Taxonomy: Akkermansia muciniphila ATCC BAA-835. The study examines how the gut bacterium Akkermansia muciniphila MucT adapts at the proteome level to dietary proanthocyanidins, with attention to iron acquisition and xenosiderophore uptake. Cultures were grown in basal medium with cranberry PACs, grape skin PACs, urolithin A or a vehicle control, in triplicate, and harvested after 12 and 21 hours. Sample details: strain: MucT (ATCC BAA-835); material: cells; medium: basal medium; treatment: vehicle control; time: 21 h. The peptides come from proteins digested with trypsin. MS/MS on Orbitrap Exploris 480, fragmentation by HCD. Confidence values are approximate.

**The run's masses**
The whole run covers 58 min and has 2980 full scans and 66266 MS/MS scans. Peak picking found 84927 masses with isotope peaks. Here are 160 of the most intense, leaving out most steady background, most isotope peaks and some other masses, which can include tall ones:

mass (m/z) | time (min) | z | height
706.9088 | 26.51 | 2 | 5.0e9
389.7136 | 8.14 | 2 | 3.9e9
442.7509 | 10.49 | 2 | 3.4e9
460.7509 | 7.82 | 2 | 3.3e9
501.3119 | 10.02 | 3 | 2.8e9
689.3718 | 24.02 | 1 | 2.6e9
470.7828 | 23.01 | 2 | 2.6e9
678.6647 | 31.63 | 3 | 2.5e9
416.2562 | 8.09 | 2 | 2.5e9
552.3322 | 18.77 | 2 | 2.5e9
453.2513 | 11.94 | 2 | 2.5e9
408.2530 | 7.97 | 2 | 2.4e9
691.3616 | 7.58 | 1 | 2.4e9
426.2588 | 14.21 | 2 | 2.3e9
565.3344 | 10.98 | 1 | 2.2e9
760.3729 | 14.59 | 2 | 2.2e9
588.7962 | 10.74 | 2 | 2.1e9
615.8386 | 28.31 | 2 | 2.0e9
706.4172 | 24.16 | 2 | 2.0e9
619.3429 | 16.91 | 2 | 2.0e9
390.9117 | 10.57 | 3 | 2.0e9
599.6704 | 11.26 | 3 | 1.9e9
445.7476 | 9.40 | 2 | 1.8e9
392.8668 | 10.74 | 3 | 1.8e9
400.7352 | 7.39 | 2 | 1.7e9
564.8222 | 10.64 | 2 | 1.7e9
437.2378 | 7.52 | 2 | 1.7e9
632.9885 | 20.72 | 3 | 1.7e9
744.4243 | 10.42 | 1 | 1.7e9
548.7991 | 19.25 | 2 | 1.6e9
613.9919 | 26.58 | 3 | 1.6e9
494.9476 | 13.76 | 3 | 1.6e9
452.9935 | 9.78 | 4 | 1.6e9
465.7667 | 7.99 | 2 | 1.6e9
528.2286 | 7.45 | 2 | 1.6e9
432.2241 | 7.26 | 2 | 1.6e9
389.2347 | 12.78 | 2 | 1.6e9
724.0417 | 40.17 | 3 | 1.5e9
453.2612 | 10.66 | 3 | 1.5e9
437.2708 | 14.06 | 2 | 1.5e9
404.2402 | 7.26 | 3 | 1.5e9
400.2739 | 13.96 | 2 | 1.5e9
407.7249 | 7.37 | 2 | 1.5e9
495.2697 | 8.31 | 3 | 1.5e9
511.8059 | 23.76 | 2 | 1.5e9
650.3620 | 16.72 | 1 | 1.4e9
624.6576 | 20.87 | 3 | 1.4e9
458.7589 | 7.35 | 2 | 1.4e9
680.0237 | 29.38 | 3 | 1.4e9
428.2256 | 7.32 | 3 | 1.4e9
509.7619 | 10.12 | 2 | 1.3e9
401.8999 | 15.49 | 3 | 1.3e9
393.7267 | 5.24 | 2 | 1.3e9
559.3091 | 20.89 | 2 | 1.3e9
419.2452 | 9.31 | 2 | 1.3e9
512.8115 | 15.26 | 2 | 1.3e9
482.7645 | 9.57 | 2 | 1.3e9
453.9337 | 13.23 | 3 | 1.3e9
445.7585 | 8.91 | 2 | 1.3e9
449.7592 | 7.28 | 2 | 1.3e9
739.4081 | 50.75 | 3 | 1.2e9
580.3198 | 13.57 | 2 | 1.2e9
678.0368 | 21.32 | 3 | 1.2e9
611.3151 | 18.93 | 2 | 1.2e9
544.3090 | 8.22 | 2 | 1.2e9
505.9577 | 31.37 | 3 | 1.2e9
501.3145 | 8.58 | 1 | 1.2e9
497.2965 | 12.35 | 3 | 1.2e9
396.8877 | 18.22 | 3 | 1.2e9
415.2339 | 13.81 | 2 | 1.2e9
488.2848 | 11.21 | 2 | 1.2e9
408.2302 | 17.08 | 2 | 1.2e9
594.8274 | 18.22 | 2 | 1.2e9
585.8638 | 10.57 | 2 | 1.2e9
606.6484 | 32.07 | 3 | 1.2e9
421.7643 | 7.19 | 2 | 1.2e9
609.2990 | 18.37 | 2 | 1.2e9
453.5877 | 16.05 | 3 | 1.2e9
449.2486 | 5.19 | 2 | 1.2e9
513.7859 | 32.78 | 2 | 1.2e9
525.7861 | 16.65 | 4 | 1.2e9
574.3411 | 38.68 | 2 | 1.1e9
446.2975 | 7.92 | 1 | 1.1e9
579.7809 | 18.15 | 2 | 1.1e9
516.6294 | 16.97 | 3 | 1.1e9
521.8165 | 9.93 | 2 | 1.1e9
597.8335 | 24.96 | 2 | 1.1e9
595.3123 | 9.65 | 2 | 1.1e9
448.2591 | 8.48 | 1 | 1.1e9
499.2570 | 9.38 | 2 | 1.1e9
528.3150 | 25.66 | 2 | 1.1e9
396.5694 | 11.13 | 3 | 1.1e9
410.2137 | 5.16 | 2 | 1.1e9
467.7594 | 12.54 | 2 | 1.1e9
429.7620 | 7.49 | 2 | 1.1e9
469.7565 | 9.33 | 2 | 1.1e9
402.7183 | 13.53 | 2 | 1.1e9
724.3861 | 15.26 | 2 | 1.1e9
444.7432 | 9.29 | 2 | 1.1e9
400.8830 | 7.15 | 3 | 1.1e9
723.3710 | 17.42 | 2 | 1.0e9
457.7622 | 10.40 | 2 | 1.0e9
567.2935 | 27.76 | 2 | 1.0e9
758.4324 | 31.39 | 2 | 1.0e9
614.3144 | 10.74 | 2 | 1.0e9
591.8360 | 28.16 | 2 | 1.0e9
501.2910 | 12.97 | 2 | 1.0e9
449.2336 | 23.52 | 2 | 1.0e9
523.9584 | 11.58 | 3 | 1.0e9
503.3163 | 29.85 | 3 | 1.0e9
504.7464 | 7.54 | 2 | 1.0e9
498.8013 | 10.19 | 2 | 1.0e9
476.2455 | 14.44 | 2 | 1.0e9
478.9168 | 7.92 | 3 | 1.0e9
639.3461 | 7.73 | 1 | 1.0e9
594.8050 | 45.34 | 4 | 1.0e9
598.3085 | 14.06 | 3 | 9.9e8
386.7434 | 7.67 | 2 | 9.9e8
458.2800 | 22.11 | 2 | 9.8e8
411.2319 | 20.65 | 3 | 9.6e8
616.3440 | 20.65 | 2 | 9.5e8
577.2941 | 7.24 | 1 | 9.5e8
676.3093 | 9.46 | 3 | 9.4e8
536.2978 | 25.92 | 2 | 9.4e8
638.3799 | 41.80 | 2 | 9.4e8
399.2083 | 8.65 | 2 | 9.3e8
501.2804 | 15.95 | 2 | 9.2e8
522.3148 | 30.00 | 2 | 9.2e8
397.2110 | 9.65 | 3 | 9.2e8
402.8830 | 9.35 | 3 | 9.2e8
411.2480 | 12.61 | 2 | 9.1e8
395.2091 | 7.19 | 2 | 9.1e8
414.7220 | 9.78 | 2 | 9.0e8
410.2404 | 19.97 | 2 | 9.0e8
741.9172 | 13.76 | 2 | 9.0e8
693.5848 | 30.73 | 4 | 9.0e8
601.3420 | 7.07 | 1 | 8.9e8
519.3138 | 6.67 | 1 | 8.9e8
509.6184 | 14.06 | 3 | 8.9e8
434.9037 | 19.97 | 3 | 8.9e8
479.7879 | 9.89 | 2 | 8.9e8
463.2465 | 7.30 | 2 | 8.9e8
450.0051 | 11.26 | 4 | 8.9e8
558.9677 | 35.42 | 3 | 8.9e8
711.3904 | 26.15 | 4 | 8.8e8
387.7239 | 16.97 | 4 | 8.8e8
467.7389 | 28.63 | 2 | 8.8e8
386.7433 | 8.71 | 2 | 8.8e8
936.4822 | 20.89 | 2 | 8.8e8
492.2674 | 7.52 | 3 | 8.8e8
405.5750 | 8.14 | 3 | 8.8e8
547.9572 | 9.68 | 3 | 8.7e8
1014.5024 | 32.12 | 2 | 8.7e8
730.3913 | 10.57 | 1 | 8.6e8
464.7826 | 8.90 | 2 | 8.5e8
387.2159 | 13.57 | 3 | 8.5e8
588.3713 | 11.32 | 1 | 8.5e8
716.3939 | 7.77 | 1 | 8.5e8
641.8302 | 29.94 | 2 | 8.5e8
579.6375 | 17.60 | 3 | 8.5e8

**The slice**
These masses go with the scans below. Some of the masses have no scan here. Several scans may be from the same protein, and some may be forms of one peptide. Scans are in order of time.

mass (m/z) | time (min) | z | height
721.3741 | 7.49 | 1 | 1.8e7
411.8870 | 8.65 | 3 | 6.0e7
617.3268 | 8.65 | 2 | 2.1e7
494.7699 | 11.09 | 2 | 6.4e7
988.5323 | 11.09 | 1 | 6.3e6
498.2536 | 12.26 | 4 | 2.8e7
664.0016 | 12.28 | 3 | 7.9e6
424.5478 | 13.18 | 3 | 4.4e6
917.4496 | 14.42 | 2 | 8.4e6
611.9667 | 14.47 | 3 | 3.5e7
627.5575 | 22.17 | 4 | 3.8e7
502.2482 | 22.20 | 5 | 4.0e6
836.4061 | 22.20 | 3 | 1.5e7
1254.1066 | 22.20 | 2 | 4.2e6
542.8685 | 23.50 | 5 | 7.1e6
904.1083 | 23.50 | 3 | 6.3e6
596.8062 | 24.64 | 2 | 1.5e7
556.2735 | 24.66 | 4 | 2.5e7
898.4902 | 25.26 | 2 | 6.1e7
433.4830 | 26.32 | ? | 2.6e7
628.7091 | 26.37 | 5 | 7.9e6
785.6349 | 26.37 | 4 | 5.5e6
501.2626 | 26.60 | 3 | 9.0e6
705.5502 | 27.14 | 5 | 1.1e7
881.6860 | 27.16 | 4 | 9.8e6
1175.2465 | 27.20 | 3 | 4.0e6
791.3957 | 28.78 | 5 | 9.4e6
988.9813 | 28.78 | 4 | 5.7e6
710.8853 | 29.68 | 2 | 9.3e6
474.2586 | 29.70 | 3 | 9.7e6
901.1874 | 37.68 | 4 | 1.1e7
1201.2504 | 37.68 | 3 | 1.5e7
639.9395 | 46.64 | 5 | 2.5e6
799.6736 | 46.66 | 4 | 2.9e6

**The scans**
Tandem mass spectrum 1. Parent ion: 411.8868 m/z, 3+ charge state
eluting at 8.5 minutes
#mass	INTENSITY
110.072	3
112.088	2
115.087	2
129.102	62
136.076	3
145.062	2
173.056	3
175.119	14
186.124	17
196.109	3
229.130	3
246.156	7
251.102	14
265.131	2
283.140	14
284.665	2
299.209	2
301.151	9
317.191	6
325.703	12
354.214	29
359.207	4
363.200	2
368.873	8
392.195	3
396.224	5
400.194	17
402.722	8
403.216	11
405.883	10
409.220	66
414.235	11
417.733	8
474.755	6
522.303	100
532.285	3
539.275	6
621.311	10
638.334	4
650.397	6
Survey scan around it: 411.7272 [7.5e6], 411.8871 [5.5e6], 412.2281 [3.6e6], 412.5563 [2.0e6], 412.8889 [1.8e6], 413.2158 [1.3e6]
Likeliest peptide: ERNPVGSYRR
Est. probability: 90%
Source protein: beta-galactosidase (Amuc_0824, B2UQC2)
Peak annotations:
112.088: imm(R-NH3)
136.076: imm(Y)
175.119: y1
368.873: y9^3
400.194: b3
405.883: precursor-H2O^3
409.220: y7-NH3^2
417.733: y7^2
474.755: y8^2
621.311: y5-NH3
638.334: y5

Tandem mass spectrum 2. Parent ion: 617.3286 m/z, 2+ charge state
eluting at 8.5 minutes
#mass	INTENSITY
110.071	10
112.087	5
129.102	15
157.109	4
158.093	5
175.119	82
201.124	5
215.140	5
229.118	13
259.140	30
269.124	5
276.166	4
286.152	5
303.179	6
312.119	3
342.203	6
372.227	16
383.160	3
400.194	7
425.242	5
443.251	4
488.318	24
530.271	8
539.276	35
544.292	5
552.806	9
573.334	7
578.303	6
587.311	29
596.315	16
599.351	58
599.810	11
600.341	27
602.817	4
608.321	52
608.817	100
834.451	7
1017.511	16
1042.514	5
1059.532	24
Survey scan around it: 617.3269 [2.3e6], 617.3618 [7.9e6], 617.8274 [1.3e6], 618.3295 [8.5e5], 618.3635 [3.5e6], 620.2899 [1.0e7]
Likeliest peptide: ERNPVGSYRR
Est. probability: 99%
Source protein: beta-galactosidase (Amuc_0824, B2UQC2)
Peak annotations:
112.087: imm(R-NH3)
157.109: y1-H2O
158.093: y1-NH3
175.119: y1
269.124: b2-NH3
286.152: b2
400.194: b3
530.271: b9^2
544.292: y9-NH3^2
552.806: y9^2
578.303: b5-H2O
596.315: b5
608.321: precursor-H2O^2
608.817: precursor-NH3^2
834.451: y7
1042.514: b9-NH3
1059.532: b9

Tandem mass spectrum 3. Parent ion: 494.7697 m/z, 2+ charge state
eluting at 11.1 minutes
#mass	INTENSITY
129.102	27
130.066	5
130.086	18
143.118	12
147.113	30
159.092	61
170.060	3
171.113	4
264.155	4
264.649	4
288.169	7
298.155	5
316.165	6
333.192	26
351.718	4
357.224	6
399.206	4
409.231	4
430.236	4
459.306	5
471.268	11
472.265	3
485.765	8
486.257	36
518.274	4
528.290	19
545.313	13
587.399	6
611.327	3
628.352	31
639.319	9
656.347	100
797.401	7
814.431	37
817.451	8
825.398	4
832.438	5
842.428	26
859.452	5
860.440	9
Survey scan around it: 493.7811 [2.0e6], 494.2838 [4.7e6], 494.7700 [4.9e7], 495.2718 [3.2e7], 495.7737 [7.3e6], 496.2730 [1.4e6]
Likeliest peptide: RSLNGQWK
Est. probability: 99%
Source protein: beta-galactosidase (Amuc_0824, B2UQC2)
Peak annotations:
129.102: y1-H2O
130.086: y1-NH3
147.113: y1
159.092: imm(W)
264.649: b5^2
316.165: y2-NH3
333.192: y2
357.224: b3
471.268: b4
485.765: precursor-H2O^2
486.257: precursor-NH3^2
518.274: y4
528.290: b5
628.352: a6
639.319: b6-NH3
656.347: b6
814.431: a7
825.398: b7-NH3
832.438: y7
842.428: b7

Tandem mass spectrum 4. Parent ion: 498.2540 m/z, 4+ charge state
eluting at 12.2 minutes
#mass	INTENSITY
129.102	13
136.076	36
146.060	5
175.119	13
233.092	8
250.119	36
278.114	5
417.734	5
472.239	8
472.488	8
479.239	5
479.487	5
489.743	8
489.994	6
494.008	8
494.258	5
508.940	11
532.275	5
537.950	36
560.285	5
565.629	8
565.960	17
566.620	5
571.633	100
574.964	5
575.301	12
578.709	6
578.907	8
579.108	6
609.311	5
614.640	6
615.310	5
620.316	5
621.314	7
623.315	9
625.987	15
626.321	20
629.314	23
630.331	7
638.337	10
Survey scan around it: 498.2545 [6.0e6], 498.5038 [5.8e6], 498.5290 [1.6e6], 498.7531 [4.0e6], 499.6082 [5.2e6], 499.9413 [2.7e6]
Against scan 1, the neutral mass is about 756.35 Da heavier. The peaks in common include that scan's y1, y5 and y7^2.
Likeliest peptide: NYTSYKERNPVGSYRR
Est. probability: 90%
Source protein: beta-galactosidase (Amuc_0824, B2UQC2)
Peak annotations:
136.076: imm(Y)
175.119: y1
250.119: a2
278.114: b2
417.734: y7^2
508.940: y12^3
537.950: y13^3
571.633: y14^3
621.314: y5-NH3
625.987: y15^3
626.321: y15^3+i
638.337: y5

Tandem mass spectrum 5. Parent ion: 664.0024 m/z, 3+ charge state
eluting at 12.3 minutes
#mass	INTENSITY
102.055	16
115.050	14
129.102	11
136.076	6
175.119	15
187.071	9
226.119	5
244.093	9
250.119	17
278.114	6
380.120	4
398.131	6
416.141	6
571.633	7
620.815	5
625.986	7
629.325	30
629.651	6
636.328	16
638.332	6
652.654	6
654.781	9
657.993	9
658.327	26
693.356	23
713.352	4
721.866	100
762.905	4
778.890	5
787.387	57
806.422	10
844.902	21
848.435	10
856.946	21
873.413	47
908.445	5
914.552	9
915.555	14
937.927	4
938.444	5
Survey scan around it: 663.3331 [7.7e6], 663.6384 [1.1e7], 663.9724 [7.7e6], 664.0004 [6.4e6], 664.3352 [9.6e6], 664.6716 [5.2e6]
The same neutral mass as scan 4, in a different charge state and at about the same time. The peaks in common include scan 4's b2, y1, y5, y14^3 and y15^3.
Likeliest peptide: NYTSYKERNPVGSYRR
Est. probability: 90%
Source protein: beta-galactosidase (Amuc_0824, B2UQC2)
Peak annotations:
102.055: imm(E)
136.076: imm(Y)
175.119: y1
250.119: a2
278.114: b2
571.633: y14^3
625.986: y15^3
638.332: y5
657.993: precursor-H2O^3
658.327: precursor-NH3^3
762.905: y12^2
806.422: y13^2
848.435: y14-NH3^2
856.946: y14^2
908.445: b15^2

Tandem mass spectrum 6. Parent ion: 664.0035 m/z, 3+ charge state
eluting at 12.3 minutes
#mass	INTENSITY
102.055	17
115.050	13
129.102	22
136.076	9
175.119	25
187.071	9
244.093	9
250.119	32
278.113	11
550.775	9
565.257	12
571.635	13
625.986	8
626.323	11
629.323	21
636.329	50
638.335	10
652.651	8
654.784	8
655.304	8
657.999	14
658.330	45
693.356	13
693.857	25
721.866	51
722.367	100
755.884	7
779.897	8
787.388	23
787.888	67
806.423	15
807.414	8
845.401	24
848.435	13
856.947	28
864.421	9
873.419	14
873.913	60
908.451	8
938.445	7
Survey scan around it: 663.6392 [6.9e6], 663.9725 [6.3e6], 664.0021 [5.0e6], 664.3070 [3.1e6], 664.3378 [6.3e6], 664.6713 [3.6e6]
The same neutral mass as scan 4, in a different charge state and at about the same time. Shared peaks include scan 4's b2, y1, y5, y14^3 and y15^3.
Likeliest peptide: NYTSYKERNPVGSYRR
Est. probability: 90%
Source protein: beta-galactosidase (Amuc_0824, B2UQC2)
Peak annotations:
102.055: imm(E)
136.076: imm(Y)
175.119: y1
250.119: a2
278.113: b2
571.635: y14^3
625.986: y15^3
626.323: y15^3+i
638.335: y5
657.999: precursor-H2O^3
658.330: precursor-NH3^3
806.423: y13^2
848.435: y14-NH3^2
856.947: y14^2
908.451: b15^2

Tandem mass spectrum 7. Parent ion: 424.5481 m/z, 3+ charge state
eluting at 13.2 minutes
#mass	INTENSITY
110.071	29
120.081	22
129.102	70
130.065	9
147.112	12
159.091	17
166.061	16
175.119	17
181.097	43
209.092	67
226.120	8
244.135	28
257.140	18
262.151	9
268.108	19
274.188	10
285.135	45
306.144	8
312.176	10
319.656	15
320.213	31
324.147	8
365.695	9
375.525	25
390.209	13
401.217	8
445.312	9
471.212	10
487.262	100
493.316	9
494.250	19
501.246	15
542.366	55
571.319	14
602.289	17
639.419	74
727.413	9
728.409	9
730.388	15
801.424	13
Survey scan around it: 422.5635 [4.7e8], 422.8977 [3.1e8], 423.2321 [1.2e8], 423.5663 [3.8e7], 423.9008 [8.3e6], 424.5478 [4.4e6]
Likeliest peptide: FHWAKDPQSR
Est. probability: 99%
Source protein: beta-galactosidase (Amuc_0824, B2UQC2)
Peak annotations:
110.071: imm(H)
120.081: imm(F)
159.091: imm(W)
175.119: y1
226.120: int(PQ)
244.135: y4^2
257.140: a2
262.151: y2
285.135: b2
324.147: int(HW)
365.695: y6^2
375.525: y9^3
390.209: y3
401.217: y7^2
471.212: b3
487.262: y4
494.250: y8^2
501.246: int(WAKD)
602.289: y5
730.388: y6
801.424: y7

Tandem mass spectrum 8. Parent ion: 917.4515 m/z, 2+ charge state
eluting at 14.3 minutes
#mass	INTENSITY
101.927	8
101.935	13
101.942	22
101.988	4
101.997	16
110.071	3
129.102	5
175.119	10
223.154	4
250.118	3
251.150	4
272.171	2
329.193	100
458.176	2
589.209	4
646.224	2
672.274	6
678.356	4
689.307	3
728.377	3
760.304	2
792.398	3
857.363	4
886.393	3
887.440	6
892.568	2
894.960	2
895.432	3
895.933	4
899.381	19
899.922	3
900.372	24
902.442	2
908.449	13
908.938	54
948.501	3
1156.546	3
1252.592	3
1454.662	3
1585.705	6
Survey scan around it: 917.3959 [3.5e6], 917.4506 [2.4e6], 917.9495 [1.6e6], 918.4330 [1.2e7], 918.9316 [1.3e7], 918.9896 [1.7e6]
Likeliest peptide: NYTSYKERNPVGSYR
Est. probability: 90%
Source protein: beta-galactosidase (Amuc_0824, B2UQC2)
Peak annotations:
175.119: y1
250.118: a2
678.356: y6
728.377: y12^2
792.398: y7
886.393: b7
908.449: precursor-H2O^2
908.938: precursor-NH3^2
948.501: y8
1156.546: b9

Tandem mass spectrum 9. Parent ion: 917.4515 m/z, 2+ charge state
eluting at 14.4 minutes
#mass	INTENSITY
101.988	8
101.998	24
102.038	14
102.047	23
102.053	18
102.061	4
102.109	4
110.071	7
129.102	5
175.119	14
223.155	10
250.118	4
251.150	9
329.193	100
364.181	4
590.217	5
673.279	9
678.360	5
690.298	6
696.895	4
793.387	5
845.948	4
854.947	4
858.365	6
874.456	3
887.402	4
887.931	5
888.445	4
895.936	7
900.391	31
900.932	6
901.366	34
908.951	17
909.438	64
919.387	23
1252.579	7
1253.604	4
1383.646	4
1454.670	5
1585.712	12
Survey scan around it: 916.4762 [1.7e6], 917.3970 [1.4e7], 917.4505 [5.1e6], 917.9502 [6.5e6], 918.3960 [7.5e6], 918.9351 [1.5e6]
Likeliest peptide: NYTSYKERNPVGSYR
Est. probability: 60%
Source protein: beta-galactosidase (Amuc_0824, B2UQC2), if the peptide is right
Peak annotations:
175.119: y1
250.118: a2
678.360: y6
908.951: precursor-NH3^2
1253.604: b10

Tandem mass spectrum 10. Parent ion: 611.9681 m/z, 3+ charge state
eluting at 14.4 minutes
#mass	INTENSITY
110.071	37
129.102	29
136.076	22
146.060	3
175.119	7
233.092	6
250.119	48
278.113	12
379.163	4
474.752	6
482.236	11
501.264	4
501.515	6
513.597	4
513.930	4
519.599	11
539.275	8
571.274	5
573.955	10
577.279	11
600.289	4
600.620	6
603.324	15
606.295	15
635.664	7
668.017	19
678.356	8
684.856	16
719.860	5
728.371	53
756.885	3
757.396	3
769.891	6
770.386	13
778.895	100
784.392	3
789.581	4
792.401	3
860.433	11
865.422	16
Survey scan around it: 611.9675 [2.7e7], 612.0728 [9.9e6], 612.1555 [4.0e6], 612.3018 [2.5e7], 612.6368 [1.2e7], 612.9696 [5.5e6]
Same neutral mass as scan 8, at another charge and at about the same time. Recurring here: that scan's y1, y6, y7 and y12^2.
Likeliest peptide: NYTSYKERNPVGSYR
Est. probability: 99%
Source protein: beta-galactosidase (Amuc_0824, B2UQC2)
Peak annotations:
136.076: imm(Y)
175.119: y1
250.119: a2
278.113: b2
379.163: b3
474.752: y8^2
482.236: y4
519.599: y13^3
539.275: y9^2
573.955: y14^3
603.324: y10^2
606.295: precursor-NH3^3
678.356: y6
684.856: y11^2
719.860: y12-NH3^2
728.371: y12^2
769.891: y13-H2O^2
770.386: y13-NH3^2
778.895: y13^2
792.401: y7
860.433: y14^2

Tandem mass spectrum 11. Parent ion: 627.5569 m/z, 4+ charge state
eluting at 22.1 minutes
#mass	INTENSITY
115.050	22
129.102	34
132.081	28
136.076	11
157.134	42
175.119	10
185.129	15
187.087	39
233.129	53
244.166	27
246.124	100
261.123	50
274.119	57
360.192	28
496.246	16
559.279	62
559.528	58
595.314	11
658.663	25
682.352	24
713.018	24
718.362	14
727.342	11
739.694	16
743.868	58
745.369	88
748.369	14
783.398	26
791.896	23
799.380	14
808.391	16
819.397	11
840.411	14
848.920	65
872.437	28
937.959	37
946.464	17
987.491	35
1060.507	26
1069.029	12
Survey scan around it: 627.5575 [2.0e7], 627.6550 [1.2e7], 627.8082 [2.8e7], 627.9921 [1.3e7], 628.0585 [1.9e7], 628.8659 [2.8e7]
Likeliest peptide: SWPYVMKEPSNKNYTSYKER
Est. probability: 99%
Source protein: beta-galactosidase (Amuc_0824, B2UQC2)
Peak annotations:
136.076: imm(Y)
175.119: y1
233.129: int(PY-CO)
246.124: a2
261.123: int(PY)
274.119: b2
360.192: int(PYV)
496.246: y12^3
559.279: y18^4
559.528: y18^4+i
595.314: y4
658.663: y16^3
682.352: y5
713.018: y17^3
743.868: y12^2
745.369: y18^3
748.369: int(PYVMKE)
783.398: y6
799.380: y13-H2O^2
808.391: y13^2
872.437: y14^2
937.959: y15^2
946.464: y7
987.491: y16^2
1060.507: y8
1069.029: y17^2

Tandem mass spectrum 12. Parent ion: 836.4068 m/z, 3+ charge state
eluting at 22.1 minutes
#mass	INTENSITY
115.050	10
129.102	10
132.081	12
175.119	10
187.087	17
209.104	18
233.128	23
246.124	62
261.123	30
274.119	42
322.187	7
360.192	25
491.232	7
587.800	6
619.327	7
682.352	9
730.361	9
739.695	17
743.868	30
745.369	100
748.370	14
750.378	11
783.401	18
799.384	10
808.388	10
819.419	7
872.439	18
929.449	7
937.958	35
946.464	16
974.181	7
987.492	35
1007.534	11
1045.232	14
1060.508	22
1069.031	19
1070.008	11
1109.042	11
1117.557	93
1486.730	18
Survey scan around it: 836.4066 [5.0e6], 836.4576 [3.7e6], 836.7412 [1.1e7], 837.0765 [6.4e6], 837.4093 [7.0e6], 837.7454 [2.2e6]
The same neutral mass as scan 11, at another charge and at about the same time. Shared peaks include that scan's y8, y12^2, y13^2, y14^2, y15^2, y16^2, y17^2 and y18^3.
Likeliest peptide: SWPYVMKEPSNKNYTSYKER
Est. probability: 99%
Source protein: beta-galactosidase (Amuc_0824, B2UQC2)
Peak annotations:
175.119: y1
233.128: int(PY-CO)
246.124: a2
261.123: int(PY)
274.119: b2
360.192: int(PYV)
491.232: int(PYVM)
619.327: int(PYVMK)
682.352: y5
743.868: y12^2
745.369: y18^3
748.370: int(PYVMKE)
783.401: y6
799.384: y13-H2O^2
808.388: y13^2
872.439: y14^2
937.958: y15^2
946.464: y7
987.492: y16^2
1060.508: y8
1069.031: y17^2
1109.042: y18-NH3^2
1117.557: y18^2
1486.730: y12

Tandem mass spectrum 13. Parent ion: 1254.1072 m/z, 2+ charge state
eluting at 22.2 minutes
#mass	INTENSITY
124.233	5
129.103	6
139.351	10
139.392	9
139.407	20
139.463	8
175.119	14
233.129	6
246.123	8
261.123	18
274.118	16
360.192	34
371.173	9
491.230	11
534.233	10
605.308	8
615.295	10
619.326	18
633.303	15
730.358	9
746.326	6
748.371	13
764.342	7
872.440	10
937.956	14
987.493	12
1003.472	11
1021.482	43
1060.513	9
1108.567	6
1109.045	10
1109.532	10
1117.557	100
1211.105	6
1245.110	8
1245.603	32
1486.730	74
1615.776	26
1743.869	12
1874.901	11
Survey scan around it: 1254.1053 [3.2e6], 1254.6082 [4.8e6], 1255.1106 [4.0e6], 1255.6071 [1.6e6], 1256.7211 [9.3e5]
Same neutral mass as scan 12, at another charge and at about the same time. Shared peaks include scan 12's b2, y1, y8, y12, y14^2, y15^2, y16^2 and y18^2.
Likeliest peptide: SWPYVMKEPSNKNYTSYKER
Est. probability: 90%
Source protein: beta-galactosidase (Amuc_0824, B2UQC2)
Peak annotations:
175.119: y1
233.129: int(PY-CO)
246.123: a2
261.123: int(PY)
274.118: b2
360.192: int(PYV)
371.173: b3
491.230: int(PYVM)
534.233: b4
605.308: a5
615.295: b5-H2O
619.326: int(PYVMK)
633.303: b5
746.326: b6-H2O
748.371: int(PYVMKE)
764.342: b6
872.440: y14^2
937.956: y15^2
987.493: y16^2
1003.472: b8-H2O
1021.482: b8
1060.513: y8
1109.045: y18-NH3^2
1117.557: y18^2
1245.110: precursor-H2O^2
1245.603: precursor-NH3^2
1486.730: y12
1615.776: y13
1743.869: y14
1874.901: y15

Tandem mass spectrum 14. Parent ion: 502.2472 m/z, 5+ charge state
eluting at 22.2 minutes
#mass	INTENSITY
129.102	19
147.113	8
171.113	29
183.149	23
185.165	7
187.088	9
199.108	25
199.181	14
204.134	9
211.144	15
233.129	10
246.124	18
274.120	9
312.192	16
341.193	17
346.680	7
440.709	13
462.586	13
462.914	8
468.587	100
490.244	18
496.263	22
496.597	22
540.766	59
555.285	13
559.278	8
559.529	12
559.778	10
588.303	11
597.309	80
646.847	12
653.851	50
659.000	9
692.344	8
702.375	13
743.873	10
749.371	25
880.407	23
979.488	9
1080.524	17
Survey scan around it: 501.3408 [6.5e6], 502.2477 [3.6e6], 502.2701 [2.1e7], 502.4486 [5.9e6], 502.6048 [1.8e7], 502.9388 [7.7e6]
Likeliest peptide: SWPYVMKEPSNKNYTSYKER
Est. probability: 60%
Source protein: beta-galactosidase (Amuc_0824, B2UQC2), if the peptide is right
Peak annotations:
199.108: y4^3
246.124: a2
274.120: b2
559.778: b9^2
743.873: y12^2
Likely interfering peptide: TPIITVMGHVDHGK, charge 3, m/z 502.27; its peaks: y1 147.113, y2 204.134, b3 312.192, y3 341.193, y5 555.285, y6 692.344, y7 749.371, y8 880.407, y10 1080.524

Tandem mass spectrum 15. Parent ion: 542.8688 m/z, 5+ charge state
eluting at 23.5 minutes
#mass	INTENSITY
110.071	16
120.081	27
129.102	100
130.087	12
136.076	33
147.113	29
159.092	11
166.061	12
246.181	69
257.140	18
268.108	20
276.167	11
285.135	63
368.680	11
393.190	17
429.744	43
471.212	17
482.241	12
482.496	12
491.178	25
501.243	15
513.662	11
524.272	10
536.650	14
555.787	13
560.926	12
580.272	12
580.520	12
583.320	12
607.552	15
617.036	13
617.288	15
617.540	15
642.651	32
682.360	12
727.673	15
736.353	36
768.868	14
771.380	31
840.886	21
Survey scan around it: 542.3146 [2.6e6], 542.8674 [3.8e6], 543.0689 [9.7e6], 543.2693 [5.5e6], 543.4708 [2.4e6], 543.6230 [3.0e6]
Likeliest peptide: FHWAKDPQSRPADFYKPDYDVK
Est. probability: 90%
Source protein: beta-galactosidase (Amuc_0824, B2UQC2)
Peak annotations:
110.071: imm(H)
120.081: imm(F)
129.102: y1-H2O
130.087: y1-NH3
136.076: imm(Y)
147.113: y1
159.092: imm(W)
246.181: y2
257.140: a2
285.135: b2
368.680: y6^2
393.190: b6^2
471.212: b3
491.178: int(PDYD)
501.243: int(WAKD)
524.272: y4
642.651: y16^3
736.353: y6
768.868: b13^2

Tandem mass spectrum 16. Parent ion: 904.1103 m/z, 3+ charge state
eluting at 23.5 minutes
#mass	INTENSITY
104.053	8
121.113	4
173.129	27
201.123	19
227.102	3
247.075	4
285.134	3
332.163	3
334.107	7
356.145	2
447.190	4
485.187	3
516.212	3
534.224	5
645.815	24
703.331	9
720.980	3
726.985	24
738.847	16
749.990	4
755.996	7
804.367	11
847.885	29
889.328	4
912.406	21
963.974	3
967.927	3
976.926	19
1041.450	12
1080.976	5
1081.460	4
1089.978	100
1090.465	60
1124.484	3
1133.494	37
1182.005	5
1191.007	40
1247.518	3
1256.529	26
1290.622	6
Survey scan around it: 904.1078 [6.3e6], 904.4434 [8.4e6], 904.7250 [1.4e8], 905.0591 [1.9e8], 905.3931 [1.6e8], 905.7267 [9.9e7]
Likeliest peptide: FHWAKDPQSRPADFYKPDYDVK
Est. probability: 60%
Source protein: beta-galactosidase (Amuc_0824, B2UQC2), if the peptide is right
Peak annotations:
227.102: b3-H2O^2
285.134: b2
Likely interfering peptide: SLMDSPEEESMADGSSSSSAPRPAMR, charge 3, m/z 904.73; its peaks: b2 201.123, b3 332.163, b4 447.190, b5 534.224, y13 1290.622

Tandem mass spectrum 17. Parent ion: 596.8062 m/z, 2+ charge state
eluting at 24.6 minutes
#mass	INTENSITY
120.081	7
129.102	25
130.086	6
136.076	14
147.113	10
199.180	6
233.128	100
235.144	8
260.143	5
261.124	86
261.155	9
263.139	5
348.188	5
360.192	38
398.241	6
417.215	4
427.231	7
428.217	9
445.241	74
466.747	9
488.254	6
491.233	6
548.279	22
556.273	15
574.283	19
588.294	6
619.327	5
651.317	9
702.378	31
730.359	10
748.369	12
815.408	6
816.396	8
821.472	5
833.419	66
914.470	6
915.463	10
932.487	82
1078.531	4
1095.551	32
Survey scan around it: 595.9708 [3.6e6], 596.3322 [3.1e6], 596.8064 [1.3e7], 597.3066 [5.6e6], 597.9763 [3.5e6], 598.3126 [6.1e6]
Likeliest peptide: PYVMKEPSNK
Est. probability: 99%
Source protein: beta-galactosidase (Amuc_0824, B2UQC2)
Peak annotations:
129.102: y1-H2O
130.086: y1-NH3
136.076: imm(Y)
147.113: y1
233.128: a2
235.144: int(YV-CO)
260.143: int(MK)
261.124: b2
261.155: y2
263.139: int(YV)
348.188: y3
360.192: b3
417.215: y7^2
427.231: y4-H2O
428.217: y4-NH3
445.241: y4
466.747: y8^2
488.254: int(VMKE)
491.233: b4
548.279: y9^2
556.273: y5-H2O
574.283: y5
588.294: precursor-NH3^2
619.327: b5
702.378: y6
730.359: b6-H2O
748.369: b6
815.408: y7-H2O
816.396: y7-NH3
833.419: y7
914.470: y8-H2O
915.463: y8-NH3
932.487: y8
1078.531: y9-NH3
1095.551: y9

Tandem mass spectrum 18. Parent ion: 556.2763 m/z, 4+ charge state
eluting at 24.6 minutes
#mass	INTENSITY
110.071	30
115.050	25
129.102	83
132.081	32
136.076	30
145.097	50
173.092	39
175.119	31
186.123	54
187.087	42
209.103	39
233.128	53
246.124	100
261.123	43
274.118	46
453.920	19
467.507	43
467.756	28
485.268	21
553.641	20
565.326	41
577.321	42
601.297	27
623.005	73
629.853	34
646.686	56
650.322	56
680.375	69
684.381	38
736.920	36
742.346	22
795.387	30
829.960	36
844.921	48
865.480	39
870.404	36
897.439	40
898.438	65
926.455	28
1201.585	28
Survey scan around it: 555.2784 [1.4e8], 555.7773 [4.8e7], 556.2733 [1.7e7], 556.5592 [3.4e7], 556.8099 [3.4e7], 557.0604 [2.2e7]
Compared with scan 11, the neutral mass is about 285.12 Da lighter. Shared peaks include that scan's b2. Moved by the same mass, divided by the ion's charge: scan 11's y12^2 to 601.297 (y10^2 here), y15^2 to 795.387 (y13^2 here), y16^2 to 844.921 (y14^2 here), y17^2 to 926.455 (y15^2 here), y18^3 to 650.322 (y16^3 here).
Likeliest peptide: SWPYVMKEPSNKNYTSYK
Est. probability: 90%
Source protein: beta-galactosidase (Amuc_0824, B2UQC2)
Peak annotations:
129.102: y1-H2O
136.076: imm(Y)
246.124: a2
274.118: b2
601.297: y10^2
650.322: y16^3
795.387: y13^2
844.921: y14^2
926.455: y15^2
1201.585: y10

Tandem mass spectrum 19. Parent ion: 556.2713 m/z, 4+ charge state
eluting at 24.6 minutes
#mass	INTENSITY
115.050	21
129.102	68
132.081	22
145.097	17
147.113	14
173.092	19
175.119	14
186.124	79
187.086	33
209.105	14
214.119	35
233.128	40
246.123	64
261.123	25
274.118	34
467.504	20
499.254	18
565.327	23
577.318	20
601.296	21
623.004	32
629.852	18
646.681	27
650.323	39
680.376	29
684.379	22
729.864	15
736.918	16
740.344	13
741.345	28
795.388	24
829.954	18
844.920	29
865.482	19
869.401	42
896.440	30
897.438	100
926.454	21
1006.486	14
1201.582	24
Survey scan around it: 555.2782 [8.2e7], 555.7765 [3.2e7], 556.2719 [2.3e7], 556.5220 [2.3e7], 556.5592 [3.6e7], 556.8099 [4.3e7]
The same precursor as scan 18 and at about the same time. Shared peaks include scan 18's b2, y10, y10^2, y13^2, y14^2, y15^2 and y16^3.
Likeliest peptide: SWPYVMKEPSNKNYTSYK
Est. probability: 90%
Source protein: beta-galactosidase (Amuc_0824, B2UQC2)
Peak annotations:
129.102: y1-H2O
147.113: y1
246.123: a2
274.118: b2
601.296: y10^2
650.323: y16^3
729.864: y12^2
795.388: y13^2
844.920: y14^2
926.454: y15^2
1201.582: y10

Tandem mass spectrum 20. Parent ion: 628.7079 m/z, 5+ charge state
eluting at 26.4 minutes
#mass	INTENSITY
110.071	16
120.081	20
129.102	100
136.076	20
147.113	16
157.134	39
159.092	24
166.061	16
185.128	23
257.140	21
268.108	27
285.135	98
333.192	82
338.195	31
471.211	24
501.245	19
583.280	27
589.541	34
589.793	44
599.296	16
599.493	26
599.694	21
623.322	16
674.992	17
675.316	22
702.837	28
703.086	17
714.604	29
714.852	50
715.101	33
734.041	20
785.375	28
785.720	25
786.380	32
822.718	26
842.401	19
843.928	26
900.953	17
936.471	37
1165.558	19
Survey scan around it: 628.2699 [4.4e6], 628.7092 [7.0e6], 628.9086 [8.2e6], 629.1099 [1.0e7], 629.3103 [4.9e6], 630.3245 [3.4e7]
Compared with scan 15, this peptide measures about 429.20 Da heavier. The peaks in common include that scan's b2, b3 and y1. Shifted by that mass, divided by the ion's charge: scan 15's y6 to 1165.558 (y9 here), y6^2 to 583.280 (y9^2 here), y16^3 to 785.720 (y19^3 here).
Likeliest peptide: FHWAKDPQSRPADFYKPDYDVKDWK
Est. probability: 90%
Source protein: beta-galactosidase (Amuc_0824, B2UQC2)
Peak annotations:
110.071: imm(H)
120.081: imm(F)
129.102: y1-H2O
136.076: imm(Y)
147.113: y1
159.092: imm(W)
257.140: a2
285.135: b2
333.192: y2
338.195: y5^2
471.211: b3
501.245: int(WAKD)
583.280: y9^2
599.296: y24^5
599.493: y24^5+i
599.694: y24^5+2i
785.375: b6
785.720: y19^3
842.401: b14^2
1165.558: y9

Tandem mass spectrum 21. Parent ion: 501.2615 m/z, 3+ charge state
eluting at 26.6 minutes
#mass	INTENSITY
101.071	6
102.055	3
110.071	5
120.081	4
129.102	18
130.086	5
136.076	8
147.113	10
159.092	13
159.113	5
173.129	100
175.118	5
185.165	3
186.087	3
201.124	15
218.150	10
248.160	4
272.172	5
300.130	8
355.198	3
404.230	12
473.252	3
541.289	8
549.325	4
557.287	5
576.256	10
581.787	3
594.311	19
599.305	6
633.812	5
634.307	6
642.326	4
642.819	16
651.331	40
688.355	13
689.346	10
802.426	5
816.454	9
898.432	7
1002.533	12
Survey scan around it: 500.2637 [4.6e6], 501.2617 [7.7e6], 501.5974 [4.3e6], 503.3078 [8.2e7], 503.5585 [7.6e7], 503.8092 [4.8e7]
Likeliest peptide: SLNGQWKFHWAK
Est. probability: 99%
Source protein: beta-galactosidase (Amuc_0824, B2UQC2)
Peak annotations:
101.071: imm(Q)
110.071: imm(H)
120.081: imm(F)
129.102: y1-H2O
130.086: y1-NH3
147.113: y1
159.092: imm(W)
173.129: a2
186.087: int(GQ)
201.124: b2
218.150: y2
300.130: int(NGQ)
404.230: y3
541.289: y4
557.287: y8-NH3^2
594.311: y9^2
599.305: int(WKFH)
633.812: b10-H2O^2
634.307: b10-NH3^2
642.819: b10^2
651.331: y10^2
688.355: y5
816.454: y6
1002.533: y7

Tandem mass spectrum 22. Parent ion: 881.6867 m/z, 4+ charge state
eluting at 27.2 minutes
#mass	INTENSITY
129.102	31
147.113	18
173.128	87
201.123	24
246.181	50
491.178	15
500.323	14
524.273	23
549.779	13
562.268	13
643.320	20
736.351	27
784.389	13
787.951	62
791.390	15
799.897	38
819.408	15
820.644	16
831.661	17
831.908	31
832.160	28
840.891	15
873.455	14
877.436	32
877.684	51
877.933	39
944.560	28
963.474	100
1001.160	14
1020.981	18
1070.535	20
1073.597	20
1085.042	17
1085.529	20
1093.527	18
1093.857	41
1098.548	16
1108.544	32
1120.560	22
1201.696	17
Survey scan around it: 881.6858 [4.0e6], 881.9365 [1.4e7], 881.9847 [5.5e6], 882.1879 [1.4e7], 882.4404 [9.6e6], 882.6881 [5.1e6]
Relative to scan 15, this peptide measures about 813.41 Da heavier. Shared peaks include scan 15's y1, y2, y4 and y6. Moved by the same mass, divided by the ion's charge: scan 15's b2 to 1098.548 (b9 here), b6^2 to 799.897 (b13^2 here).
Likeliest peptide: SLNGQWKFHWAKDPQSRPADFYKPDYDVK
Est. probability: 90%
Source protein: beta-galactosidase (Amuc_0824, B2UQC2)
Peak annotations:
129.102: y1-H2O
147.113: y1
173.128: a2
201.123: b2
246.181: y2
491.178: int(PDYD)
524.273: y4
549.779: b9^2
736.351: y6
791.390: b13-NH3^2
799.897: b13^2
831.661: y27^4
831.908: y27^4+i
832.160: y27^4+2i
877.436: precursor-NH3^4
877.684: precursor-NH3^4+i
877.933: precursor-NH3^4+2i
963.474: y16^2
1020.981: y17^2
1070.535: y26^3
1085.042: y18^2
1093.527: b27^3
1093.857: b27^3+i
1098.548: b9
1108.544: y27^3
1120.560: y19^2

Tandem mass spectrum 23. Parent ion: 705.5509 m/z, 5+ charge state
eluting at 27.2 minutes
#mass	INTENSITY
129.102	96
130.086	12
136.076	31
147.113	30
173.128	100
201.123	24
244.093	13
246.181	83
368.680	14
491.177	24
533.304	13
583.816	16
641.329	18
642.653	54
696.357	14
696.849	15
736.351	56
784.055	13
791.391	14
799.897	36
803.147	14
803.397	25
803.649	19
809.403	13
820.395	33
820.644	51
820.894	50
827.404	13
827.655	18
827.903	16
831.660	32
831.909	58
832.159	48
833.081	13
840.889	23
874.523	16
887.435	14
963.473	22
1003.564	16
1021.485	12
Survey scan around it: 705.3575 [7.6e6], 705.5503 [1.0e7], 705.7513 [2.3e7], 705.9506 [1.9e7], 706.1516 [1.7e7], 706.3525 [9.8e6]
The same neutral mass as scan 22, in a different charge state and at about the same time. The peaks in common include scan 22's b2, b13^2, y1, y2, y6 and y16^2.
Likeliest peptide: SLNGQWKFHWAKDPQSRPADFYKPDYDVK
Est. probability: 90%
Source protein: beta-galactosidase (Amuc_0824, B2UQC2)
Peak annotations:
129.102: y1-H2O
130.086: y1-NH3
136.076: imm(Y)
147.113: y1
173.128: a2
201.123: b2
246.181: y2
368.680: y6^2
491.177: int(PDYD)
642.653: y16^3
736.351: y6
784.055: b20^3
791.391: b13-NH3^2
799.897: b13^2
809.403: y20^3
833.081: b21^3
887.435: b22^3
963.473: y16^2

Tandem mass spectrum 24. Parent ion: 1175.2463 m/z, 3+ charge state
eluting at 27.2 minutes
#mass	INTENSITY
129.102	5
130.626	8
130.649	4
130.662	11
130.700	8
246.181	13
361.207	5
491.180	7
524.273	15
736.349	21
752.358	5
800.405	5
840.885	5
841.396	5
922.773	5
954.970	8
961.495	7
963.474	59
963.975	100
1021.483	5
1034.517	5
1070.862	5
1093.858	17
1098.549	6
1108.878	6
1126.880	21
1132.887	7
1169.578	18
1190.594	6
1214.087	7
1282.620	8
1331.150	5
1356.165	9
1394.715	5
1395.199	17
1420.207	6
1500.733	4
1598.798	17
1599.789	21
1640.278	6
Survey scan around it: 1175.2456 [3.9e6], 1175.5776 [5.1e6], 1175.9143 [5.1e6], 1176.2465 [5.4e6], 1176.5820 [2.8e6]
Same neutral mass as scan 22, at another charge and at about the same time. Recurring here: that scan's b9, y2, y4, y6 and y16^2.
Likeliest peptide: SLNGQWKFHWAKDPQSRPADFYKPDYDVK
Est. probability: 90%
Source protein: beta-galactosidase (Amuc_0824, B2UQC2)
Peak annotations:
129.102: y1-H2O
246.181: y2
361.207: y3
491.180: int(PDYD)
524.273: y4
736.349: y6
954.970: y16-NH3^2
961.495: b8
963.474: y16^2
963.975: y16^2+i
1098.549: b9
1169.578: precursor-NH3^3
1394.715: b23^2
1500.733: b25^2
1598.798: b13
1599.789: b13+i

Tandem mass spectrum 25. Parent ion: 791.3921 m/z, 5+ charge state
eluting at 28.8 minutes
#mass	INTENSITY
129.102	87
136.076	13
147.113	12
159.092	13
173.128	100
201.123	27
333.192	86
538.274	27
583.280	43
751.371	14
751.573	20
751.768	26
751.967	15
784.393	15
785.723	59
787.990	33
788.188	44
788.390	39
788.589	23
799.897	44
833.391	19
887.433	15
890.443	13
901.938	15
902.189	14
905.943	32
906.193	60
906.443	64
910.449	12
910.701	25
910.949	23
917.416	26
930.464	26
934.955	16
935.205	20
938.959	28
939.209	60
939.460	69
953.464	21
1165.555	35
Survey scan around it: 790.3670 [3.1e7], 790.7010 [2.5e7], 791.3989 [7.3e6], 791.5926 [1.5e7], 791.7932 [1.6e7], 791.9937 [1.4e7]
Compared with scan 23, this peptide measures about 429.21 Da heavier. Recurring here: that scan's b2, b13^2, b22^3 and y1. Shifted by that mass, divided by the ion's charge: that scan's y6 to 1165.555 (y9 here), y6^2 to 583.280 (y9^2 here), y16^3 to 785.723 (y19^3 here).
Likeliest peptide: SLNGQWKFHWAKDPQSRPADFYKPDYDVKDWK
Est. probability: 90%
Source protein: beta-galactosidase (Amuc_0824, B2UQC2)
Peak annotations:
129.102: y1-H2O
136.076: imm(Y)
147.113: y1
159.092: imm(W)
173.128: a2
201.123: b2
333.192: y2
583.280: y9^2
751.371: y30^5
751.573: y30^5+i
751.768: y30^5+2i
751.967: y30^5+3i
785.723: y19^3
787.990: precursor-NH3^5
788.188: precursor-NH3^5+i
788.390: precursor-NH3^5+2i
788.589: precursor-NH3^5+3i
799.897: b13^2
887.433: b22^3
890.443: y22^3
934.955: y15-H2O^2
1165.555: y9

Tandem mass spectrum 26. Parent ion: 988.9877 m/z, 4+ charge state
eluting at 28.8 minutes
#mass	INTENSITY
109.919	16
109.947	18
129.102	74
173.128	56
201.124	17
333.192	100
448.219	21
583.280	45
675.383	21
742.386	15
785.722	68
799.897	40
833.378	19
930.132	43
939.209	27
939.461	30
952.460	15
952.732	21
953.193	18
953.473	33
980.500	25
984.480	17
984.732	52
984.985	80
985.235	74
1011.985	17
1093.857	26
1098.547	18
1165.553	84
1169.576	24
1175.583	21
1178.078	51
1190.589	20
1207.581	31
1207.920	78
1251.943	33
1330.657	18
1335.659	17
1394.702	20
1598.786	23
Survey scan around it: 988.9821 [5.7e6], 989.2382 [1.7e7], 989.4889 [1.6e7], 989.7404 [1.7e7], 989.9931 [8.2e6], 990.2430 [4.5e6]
Same neutral mass as scan 25, in a different charge state and at about the same time. The peaks in common include that scan's b2, b13^2, y2, y9, y9^2 and y19^3.
Likeliest peptide: SLNGQWKFHWAKDPQSRPADFYKPDYDVKDWK
Est. probability: 90%
Source protein: beta-galactosidase (Amuc_0824, B2UQC2)
Peak annotations:
129.102: y1-H2O
173.128: a2
201.124: b2
333.192: y2
448.219: y3
583.280: y9^2
675.383: y5
742.386: b12^2
785.722: y19^3
799.897: b13^2
930.132: b23^3
952.460: y23^3
953.473: y7
984.480: precursor-H2O^4
984.732: precursor-NH3^4
984.985: precursor-NH3^4+i
985.235: precursor-NH3^4+2i
1098.547: b9
1165.553: y9
1175.583: b20^2
1178.078: y19^2
1207.581: b30^3
1207.920: b30^3+i
1394.702: b23^2
1598.786: b13

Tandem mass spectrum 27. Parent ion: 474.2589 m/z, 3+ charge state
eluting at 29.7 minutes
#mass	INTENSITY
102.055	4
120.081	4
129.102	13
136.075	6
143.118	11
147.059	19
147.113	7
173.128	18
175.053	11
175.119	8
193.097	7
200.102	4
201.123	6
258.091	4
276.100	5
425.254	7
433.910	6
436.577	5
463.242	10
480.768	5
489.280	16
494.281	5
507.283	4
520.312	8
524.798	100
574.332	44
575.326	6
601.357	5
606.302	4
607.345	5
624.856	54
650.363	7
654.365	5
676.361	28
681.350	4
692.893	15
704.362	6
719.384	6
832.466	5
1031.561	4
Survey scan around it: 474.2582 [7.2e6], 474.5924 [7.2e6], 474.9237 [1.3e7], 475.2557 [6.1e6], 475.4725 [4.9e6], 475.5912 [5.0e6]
Likeliest peptide: NPARFDISPYLK
Est. probability: 90%
Source protein: beta-galactosidase (Amuc_0824, B2UQC2)
Peak annotations:
120.081: imm(F)
129.102: y1-H2O
136.075: imm(Y)
147.113: y1
520.312: y4
607.345: y5

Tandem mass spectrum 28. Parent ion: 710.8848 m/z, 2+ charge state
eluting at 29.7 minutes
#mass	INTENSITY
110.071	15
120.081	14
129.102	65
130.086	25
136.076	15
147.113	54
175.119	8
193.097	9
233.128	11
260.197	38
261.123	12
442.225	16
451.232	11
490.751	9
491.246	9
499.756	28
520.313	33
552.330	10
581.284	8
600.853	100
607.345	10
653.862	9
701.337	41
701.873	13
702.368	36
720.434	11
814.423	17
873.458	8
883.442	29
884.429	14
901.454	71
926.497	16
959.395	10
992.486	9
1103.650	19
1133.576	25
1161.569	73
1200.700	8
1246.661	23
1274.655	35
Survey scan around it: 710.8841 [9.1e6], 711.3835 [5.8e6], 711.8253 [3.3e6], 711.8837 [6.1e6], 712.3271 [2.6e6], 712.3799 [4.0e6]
Same neutral mass as scan 27, in a different charge state and at about the same time. The peaks in common include scan 27's y1, y4 and y5.
Likeliest peptide: NPARFDISPYLK
Est. probability: 99%
Source protein: beta-galactosidase (Amuc_0824, B2UQC2)
Peak annotations:
120.081: imm(F)
129.102: y1-H2O
130.086: y1-NH3
136.076: imm(Y)
147.113: y1
233.128: int(PY-CO)
260.197: y2
261.123: int(PY)
442.225: b8-H2O^2
451.232: b8^2
490.751: b9-H2O^2
491.246: b9-NH3^2
499.756: b9^2
520.313: y4
581.284: b10^2
607.345: y5
653.862: y11^2
701.337: b6
701.873: precursor-H2O^2
702.368: precursor-NH3^2
720.434: y6
814.423: b7
873.458: a8
883.442: b8-H2O
884.429: b8-NH3
901.454: b8
1133.576: a10
1161.569: b10
1246.661: a11
1274.655: b11

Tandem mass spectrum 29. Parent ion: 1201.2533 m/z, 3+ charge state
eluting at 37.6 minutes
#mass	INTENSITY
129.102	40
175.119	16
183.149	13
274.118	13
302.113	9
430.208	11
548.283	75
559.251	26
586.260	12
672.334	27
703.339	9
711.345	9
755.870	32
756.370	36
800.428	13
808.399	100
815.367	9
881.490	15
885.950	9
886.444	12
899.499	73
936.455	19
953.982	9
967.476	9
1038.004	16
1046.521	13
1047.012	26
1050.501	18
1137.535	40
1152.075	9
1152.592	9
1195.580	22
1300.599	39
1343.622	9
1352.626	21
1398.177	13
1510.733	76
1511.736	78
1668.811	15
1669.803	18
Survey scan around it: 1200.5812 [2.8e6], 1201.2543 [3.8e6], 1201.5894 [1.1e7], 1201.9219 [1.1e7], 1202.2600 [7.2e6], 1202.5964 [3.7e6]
Likeliest peptide: DWKEIKVPSSWQTQGYGTPIYSNQPYPFER
Est. probability: 99%
Source protein: beta-galactosidase (Amuc_0824, B2UQC2)
Peak annotations:
175.119: y1
274.118: a2
302.113: b2
430.208: b3
548.283: y4
559.251: b4
586.260: int(PSSWQ)
672.334: b5
703.339: int(PIYSNQ)
711.345: y5
755.870: y12^2
756.370: y12^2+i
800.428: b6
808.399: y6
881.490: b7-H2O
885.950: b15^2
886.444: b15^2+i
899.499: b7
936.455: y7
967.476: b16^2
1038.004: b18-NH3^2
1050.501: y8
1137.535: y9
1195.580: precursor-NH3^3
1300.599: y10
1343.622: y23-NH3^2
1510.733: y12
1511.736: y12+i
1668.811: y14
1669.803: y14+i

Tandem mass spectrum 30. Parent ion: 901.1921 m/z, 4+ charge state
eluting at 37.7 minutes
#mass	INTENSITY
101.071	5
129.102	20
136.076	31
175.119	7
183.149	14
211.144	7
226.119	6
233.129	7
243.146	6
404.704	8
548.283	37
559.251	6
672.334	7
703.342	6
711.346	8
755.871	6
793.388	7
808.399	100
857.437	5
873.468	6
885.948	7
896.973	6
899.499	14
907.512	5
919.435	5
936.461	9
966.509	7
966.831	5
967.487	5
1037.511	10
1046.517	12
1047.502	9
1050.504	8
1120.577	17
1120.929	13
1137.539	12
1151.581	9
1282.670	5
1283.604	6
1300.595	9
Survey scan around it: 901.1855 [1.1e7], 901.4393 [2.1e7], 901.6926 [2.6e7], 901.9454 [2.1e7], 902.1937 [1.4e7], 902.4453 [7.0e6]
The same neutral mass as scan 29, at another charge and at about the same time. Recurring here: that scan's y4, y5, y6, y7, y8, y9, y10 and y12^2.
Likeliest peptide: DWKEIKVPSSWQTQGYGTPIYSNQPYPFER
Est. probability: 99%
Source protein: beta-galactosidase (Amuc_0824, B2UQC2)
Peak annotations:
101.071: imm(Q)
136.076: imm(Y)
175.119: y1
183.149: int(PI-CO)
211.144: int(PI)
226.119: y3^2
404.704: y6^2
548.283: y4
559.251: b4
672.334: b5
703.342: int(PIYSNQ)
711.346: y5
755.871: y12^2
808.399: y6
857.437: b14^2
885.948: b15^2
899.499: b7
919.435: y7-NH3
936.461: y7
967.487: b16^2
1037.511: b18-H2O^2
1046.517: b18^2
1050.504: y8
1137.539: y9
1151.581: b20^2
1300.595: y10

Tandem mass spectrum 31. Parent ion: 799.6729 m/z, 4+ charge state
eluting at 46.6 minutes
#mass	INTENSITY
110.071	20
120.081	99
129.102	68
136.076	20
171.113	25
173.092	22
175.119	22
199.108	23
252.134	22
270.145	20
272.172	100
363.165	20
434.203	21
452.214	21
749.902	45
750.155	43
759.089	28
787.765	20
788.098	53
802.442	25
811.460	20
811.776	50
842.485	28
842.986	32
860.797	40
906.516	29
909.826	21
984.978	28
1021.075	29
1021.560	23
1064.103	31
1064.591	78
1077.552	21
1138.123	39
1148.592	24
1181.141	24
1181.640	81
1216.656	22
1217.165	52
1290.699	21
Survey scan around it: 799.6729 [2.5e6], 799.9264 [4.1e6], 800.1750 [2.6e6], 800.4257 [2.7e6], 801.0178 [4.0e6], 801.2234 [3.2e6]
Likeliest peptide: EAPTAFFASFSDLQSALKVLPENSKWRR
Est. probability: 60%
Source protein: beta-galactosidase (Amuc_0824, B2UQC2), if the peptide is right
Peak annotations:
120.081: imm(F)
173.092: a2
175.119: y1
270.145: a3
452.214: b5-H2O
787.765: y20^3
788.098: y20^3+i
842.485: y14^2
842.986: y14^2+i
906.516: y15^2
1181.141: y20^2
1216.656: y21^2
1217.165: y21^2+i

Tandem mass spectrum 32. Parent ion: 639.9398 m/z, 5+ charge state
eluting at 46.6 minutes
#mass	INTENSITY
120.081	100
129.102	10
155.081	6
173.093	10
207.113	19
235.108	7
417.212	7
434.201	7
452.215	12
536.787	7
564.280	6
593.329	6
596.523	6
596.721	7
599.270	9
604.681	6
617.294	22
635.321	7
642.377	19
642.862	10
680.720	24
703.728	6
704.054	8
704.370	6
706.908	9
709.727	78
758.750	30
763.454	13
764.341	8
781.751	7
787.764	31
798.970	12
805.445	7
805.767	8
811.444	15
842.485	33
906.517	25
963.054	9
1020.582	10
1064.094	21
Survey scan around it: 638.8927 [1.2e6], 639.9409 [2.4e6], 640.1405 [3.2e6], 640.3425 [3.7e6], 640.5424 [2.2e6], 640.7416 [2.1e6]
Likeliest peptide: EAPTAFFASFSDLQSALKVLPENSKWRR
Est. probability: 99%
Source protein: beta-galactosidase (Amuc_0824, B2UQC2)
Peak annotations:
120.081: imm(F)
173.093: a2
207.113: int(SF-CO)
235.108: int(SF)
417.212: int(PTAF)
452.215: b5-H2O
536.787: y8^2
564.280: int(PTAFF)
593.329: y9^2
604.681: y15^3
617.294: b6
635.321: int(PTAFFA)
642.377: y16^3
642.862: y10^2
680.720: y17^3
706.908: y11^2
709.727: y18^3
758.750: y19^3
763.454: y12^2
787.764: y20^3
798.970: y13^2
811.444: y21^3
842.485: y14^2
906.517: y15^2
963.054: y16^2
1020.582: y17^2
1064.094: y18^2

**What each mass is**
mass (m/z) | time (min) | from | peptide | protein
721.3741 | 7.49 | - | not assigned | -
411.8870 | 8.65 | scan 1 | ERNPVGSYRR | beta-galactosidase (B2UQC2)
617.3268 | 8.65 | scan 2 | ERNPVGSYRR | beta-galactosidase (B2UQC2)
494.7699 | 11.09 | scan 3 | RSLNGQWK | beta-galactosidase (B2UQC2)
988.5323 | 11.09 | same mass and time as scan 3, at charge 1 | RSLNGQWK | beta-galactosidase (B2UQC2)
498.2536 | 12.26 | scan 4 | NYTSYKERNPVGSYRR | beta-galactosidase (B2UQC2)
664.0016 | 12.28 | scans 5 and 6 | NYTSYKERNPVGSYRR | beta-galactosidase (B2UQC2)
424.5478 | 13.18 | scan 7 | FHWAKDPQSR | beta-galactosidase (B2UQC2)
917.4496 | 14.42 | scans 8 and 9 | NYTSYKERNPVGSYR | beta-galactosidase (B2UQC2)
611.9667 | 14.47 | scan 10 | NYTSYKERNPVGSYR | beta-galactosidase (B2UQC2)
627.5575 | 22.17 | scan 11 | SWPYVMKEPSNKNYTSYKER | beta-galactosidase (B2UQC2)
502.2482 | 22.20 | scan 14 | SWPYVMKEPSNKNYTSYKER (uncertain) | beta-galactosidase (B2UQC2), if the peptide is right
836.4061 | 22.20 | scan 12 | SWPYVMKEPSNKNYTSYKER | beta-galactosidase (B2UQC2)
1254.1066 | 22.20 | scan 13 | SWPYVMKEPSNKNYTSYKER | beta-galactosidase (B2UQC2)
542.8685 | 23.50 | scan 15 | FHWAKDPQSRPADFYKPDYDVK | beta-galactosidase (B2UQC2)
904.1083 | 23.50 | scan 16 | FHWAKDPQSRPADFYKPDYDVK (uncertain) | beta-galactosidase (B2UQC2), if the peptide is right
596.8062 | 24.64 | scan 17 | PYVMKEPSNK | beta-galactosidase (B2UQC2)
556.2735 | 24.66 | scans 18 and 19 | SWPYVMKEPSNKNYTSYK | beta-galactosidase (B2UQC2)
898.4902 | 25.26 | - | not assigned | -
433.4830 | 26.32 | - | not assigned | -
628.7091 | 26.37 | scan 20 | FHWAKDPQSRPADFYKPDYDVKDWK | beta-galactosidase (B2UQC2)
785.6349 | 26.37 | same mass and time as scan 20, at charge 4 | FHWAKDPQSRPADFYKPDYDVKDWK | beta-galactosidase (B2UQC2)
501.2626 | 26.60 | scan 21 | SLNGQWKFHWAK | beta-galactosidase (B2UQC2)
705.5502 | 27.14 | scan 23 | SLNGQWKFHWAKDPQSRPADFYKPDYDVK | beta-galactosidase (B2UQC2)
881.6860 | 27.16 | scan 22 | SLNGQWKFHWAKDPQSRPADFYKPDYDVK | beta-galactosidase (B2UQC2)
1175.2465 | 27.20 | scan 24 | SLNGQWKFHWAKDPQSRPADFYKPDYDVK | beta-galactosidase (B2UQC2)
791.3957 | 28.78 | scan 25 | SLNGQWKFHWAKDPQSRPADFYKPDYDVKDWK | beta-galactosidase (B2UQC2)
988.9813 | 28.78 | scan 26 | SLNGQWKFHWAKDPQSRPADFYKPDYDVKDWK | beta-galactosidase (B2UQC2)
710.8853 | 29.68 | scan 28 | NPARFDISPYLK | beta-galactosidase (B2UQC2)
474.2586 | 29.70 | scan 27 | NPARFDISPYLK | beta-galactosidase (B2UQC2)
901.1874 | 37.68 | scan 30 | DWKEIKVPSSWQTQGYGTPIYSNQPYPFER | beta-galactosidase (B2UQC2)
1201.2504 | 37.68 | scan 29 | DWKEIKVPSSWQTQGYGTPIYSNQPYPFER | beta-galactosidase (B2UQC2)
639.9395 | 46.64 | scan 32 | EAPTAFFASFSDLQSALKVLPENSKWRR | beta-galactosidase (B2UQC2)
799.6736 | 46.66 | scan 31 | EAPTAFFASFSDLQSALKVLPENSKWRR (uncertain) | beta-galactosidase (B2UQC2), if the peptide is right

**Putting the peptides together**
- Scans 1, 2, 3, 4, 5, 6, 7, 8, 10, 11, 12, 13, 15, 17, 18, 19, 20, 21, 22, 23, 24, 25, 26, 27, 28, 29, 30 and 32: 16 peptides of beta-galactosidase (Amuc_0824, B2UQC2). These scans cover residues 51-165 and 206-217 of its 1264 residues. Scans 9, 14, 16 and 31 may belong here too.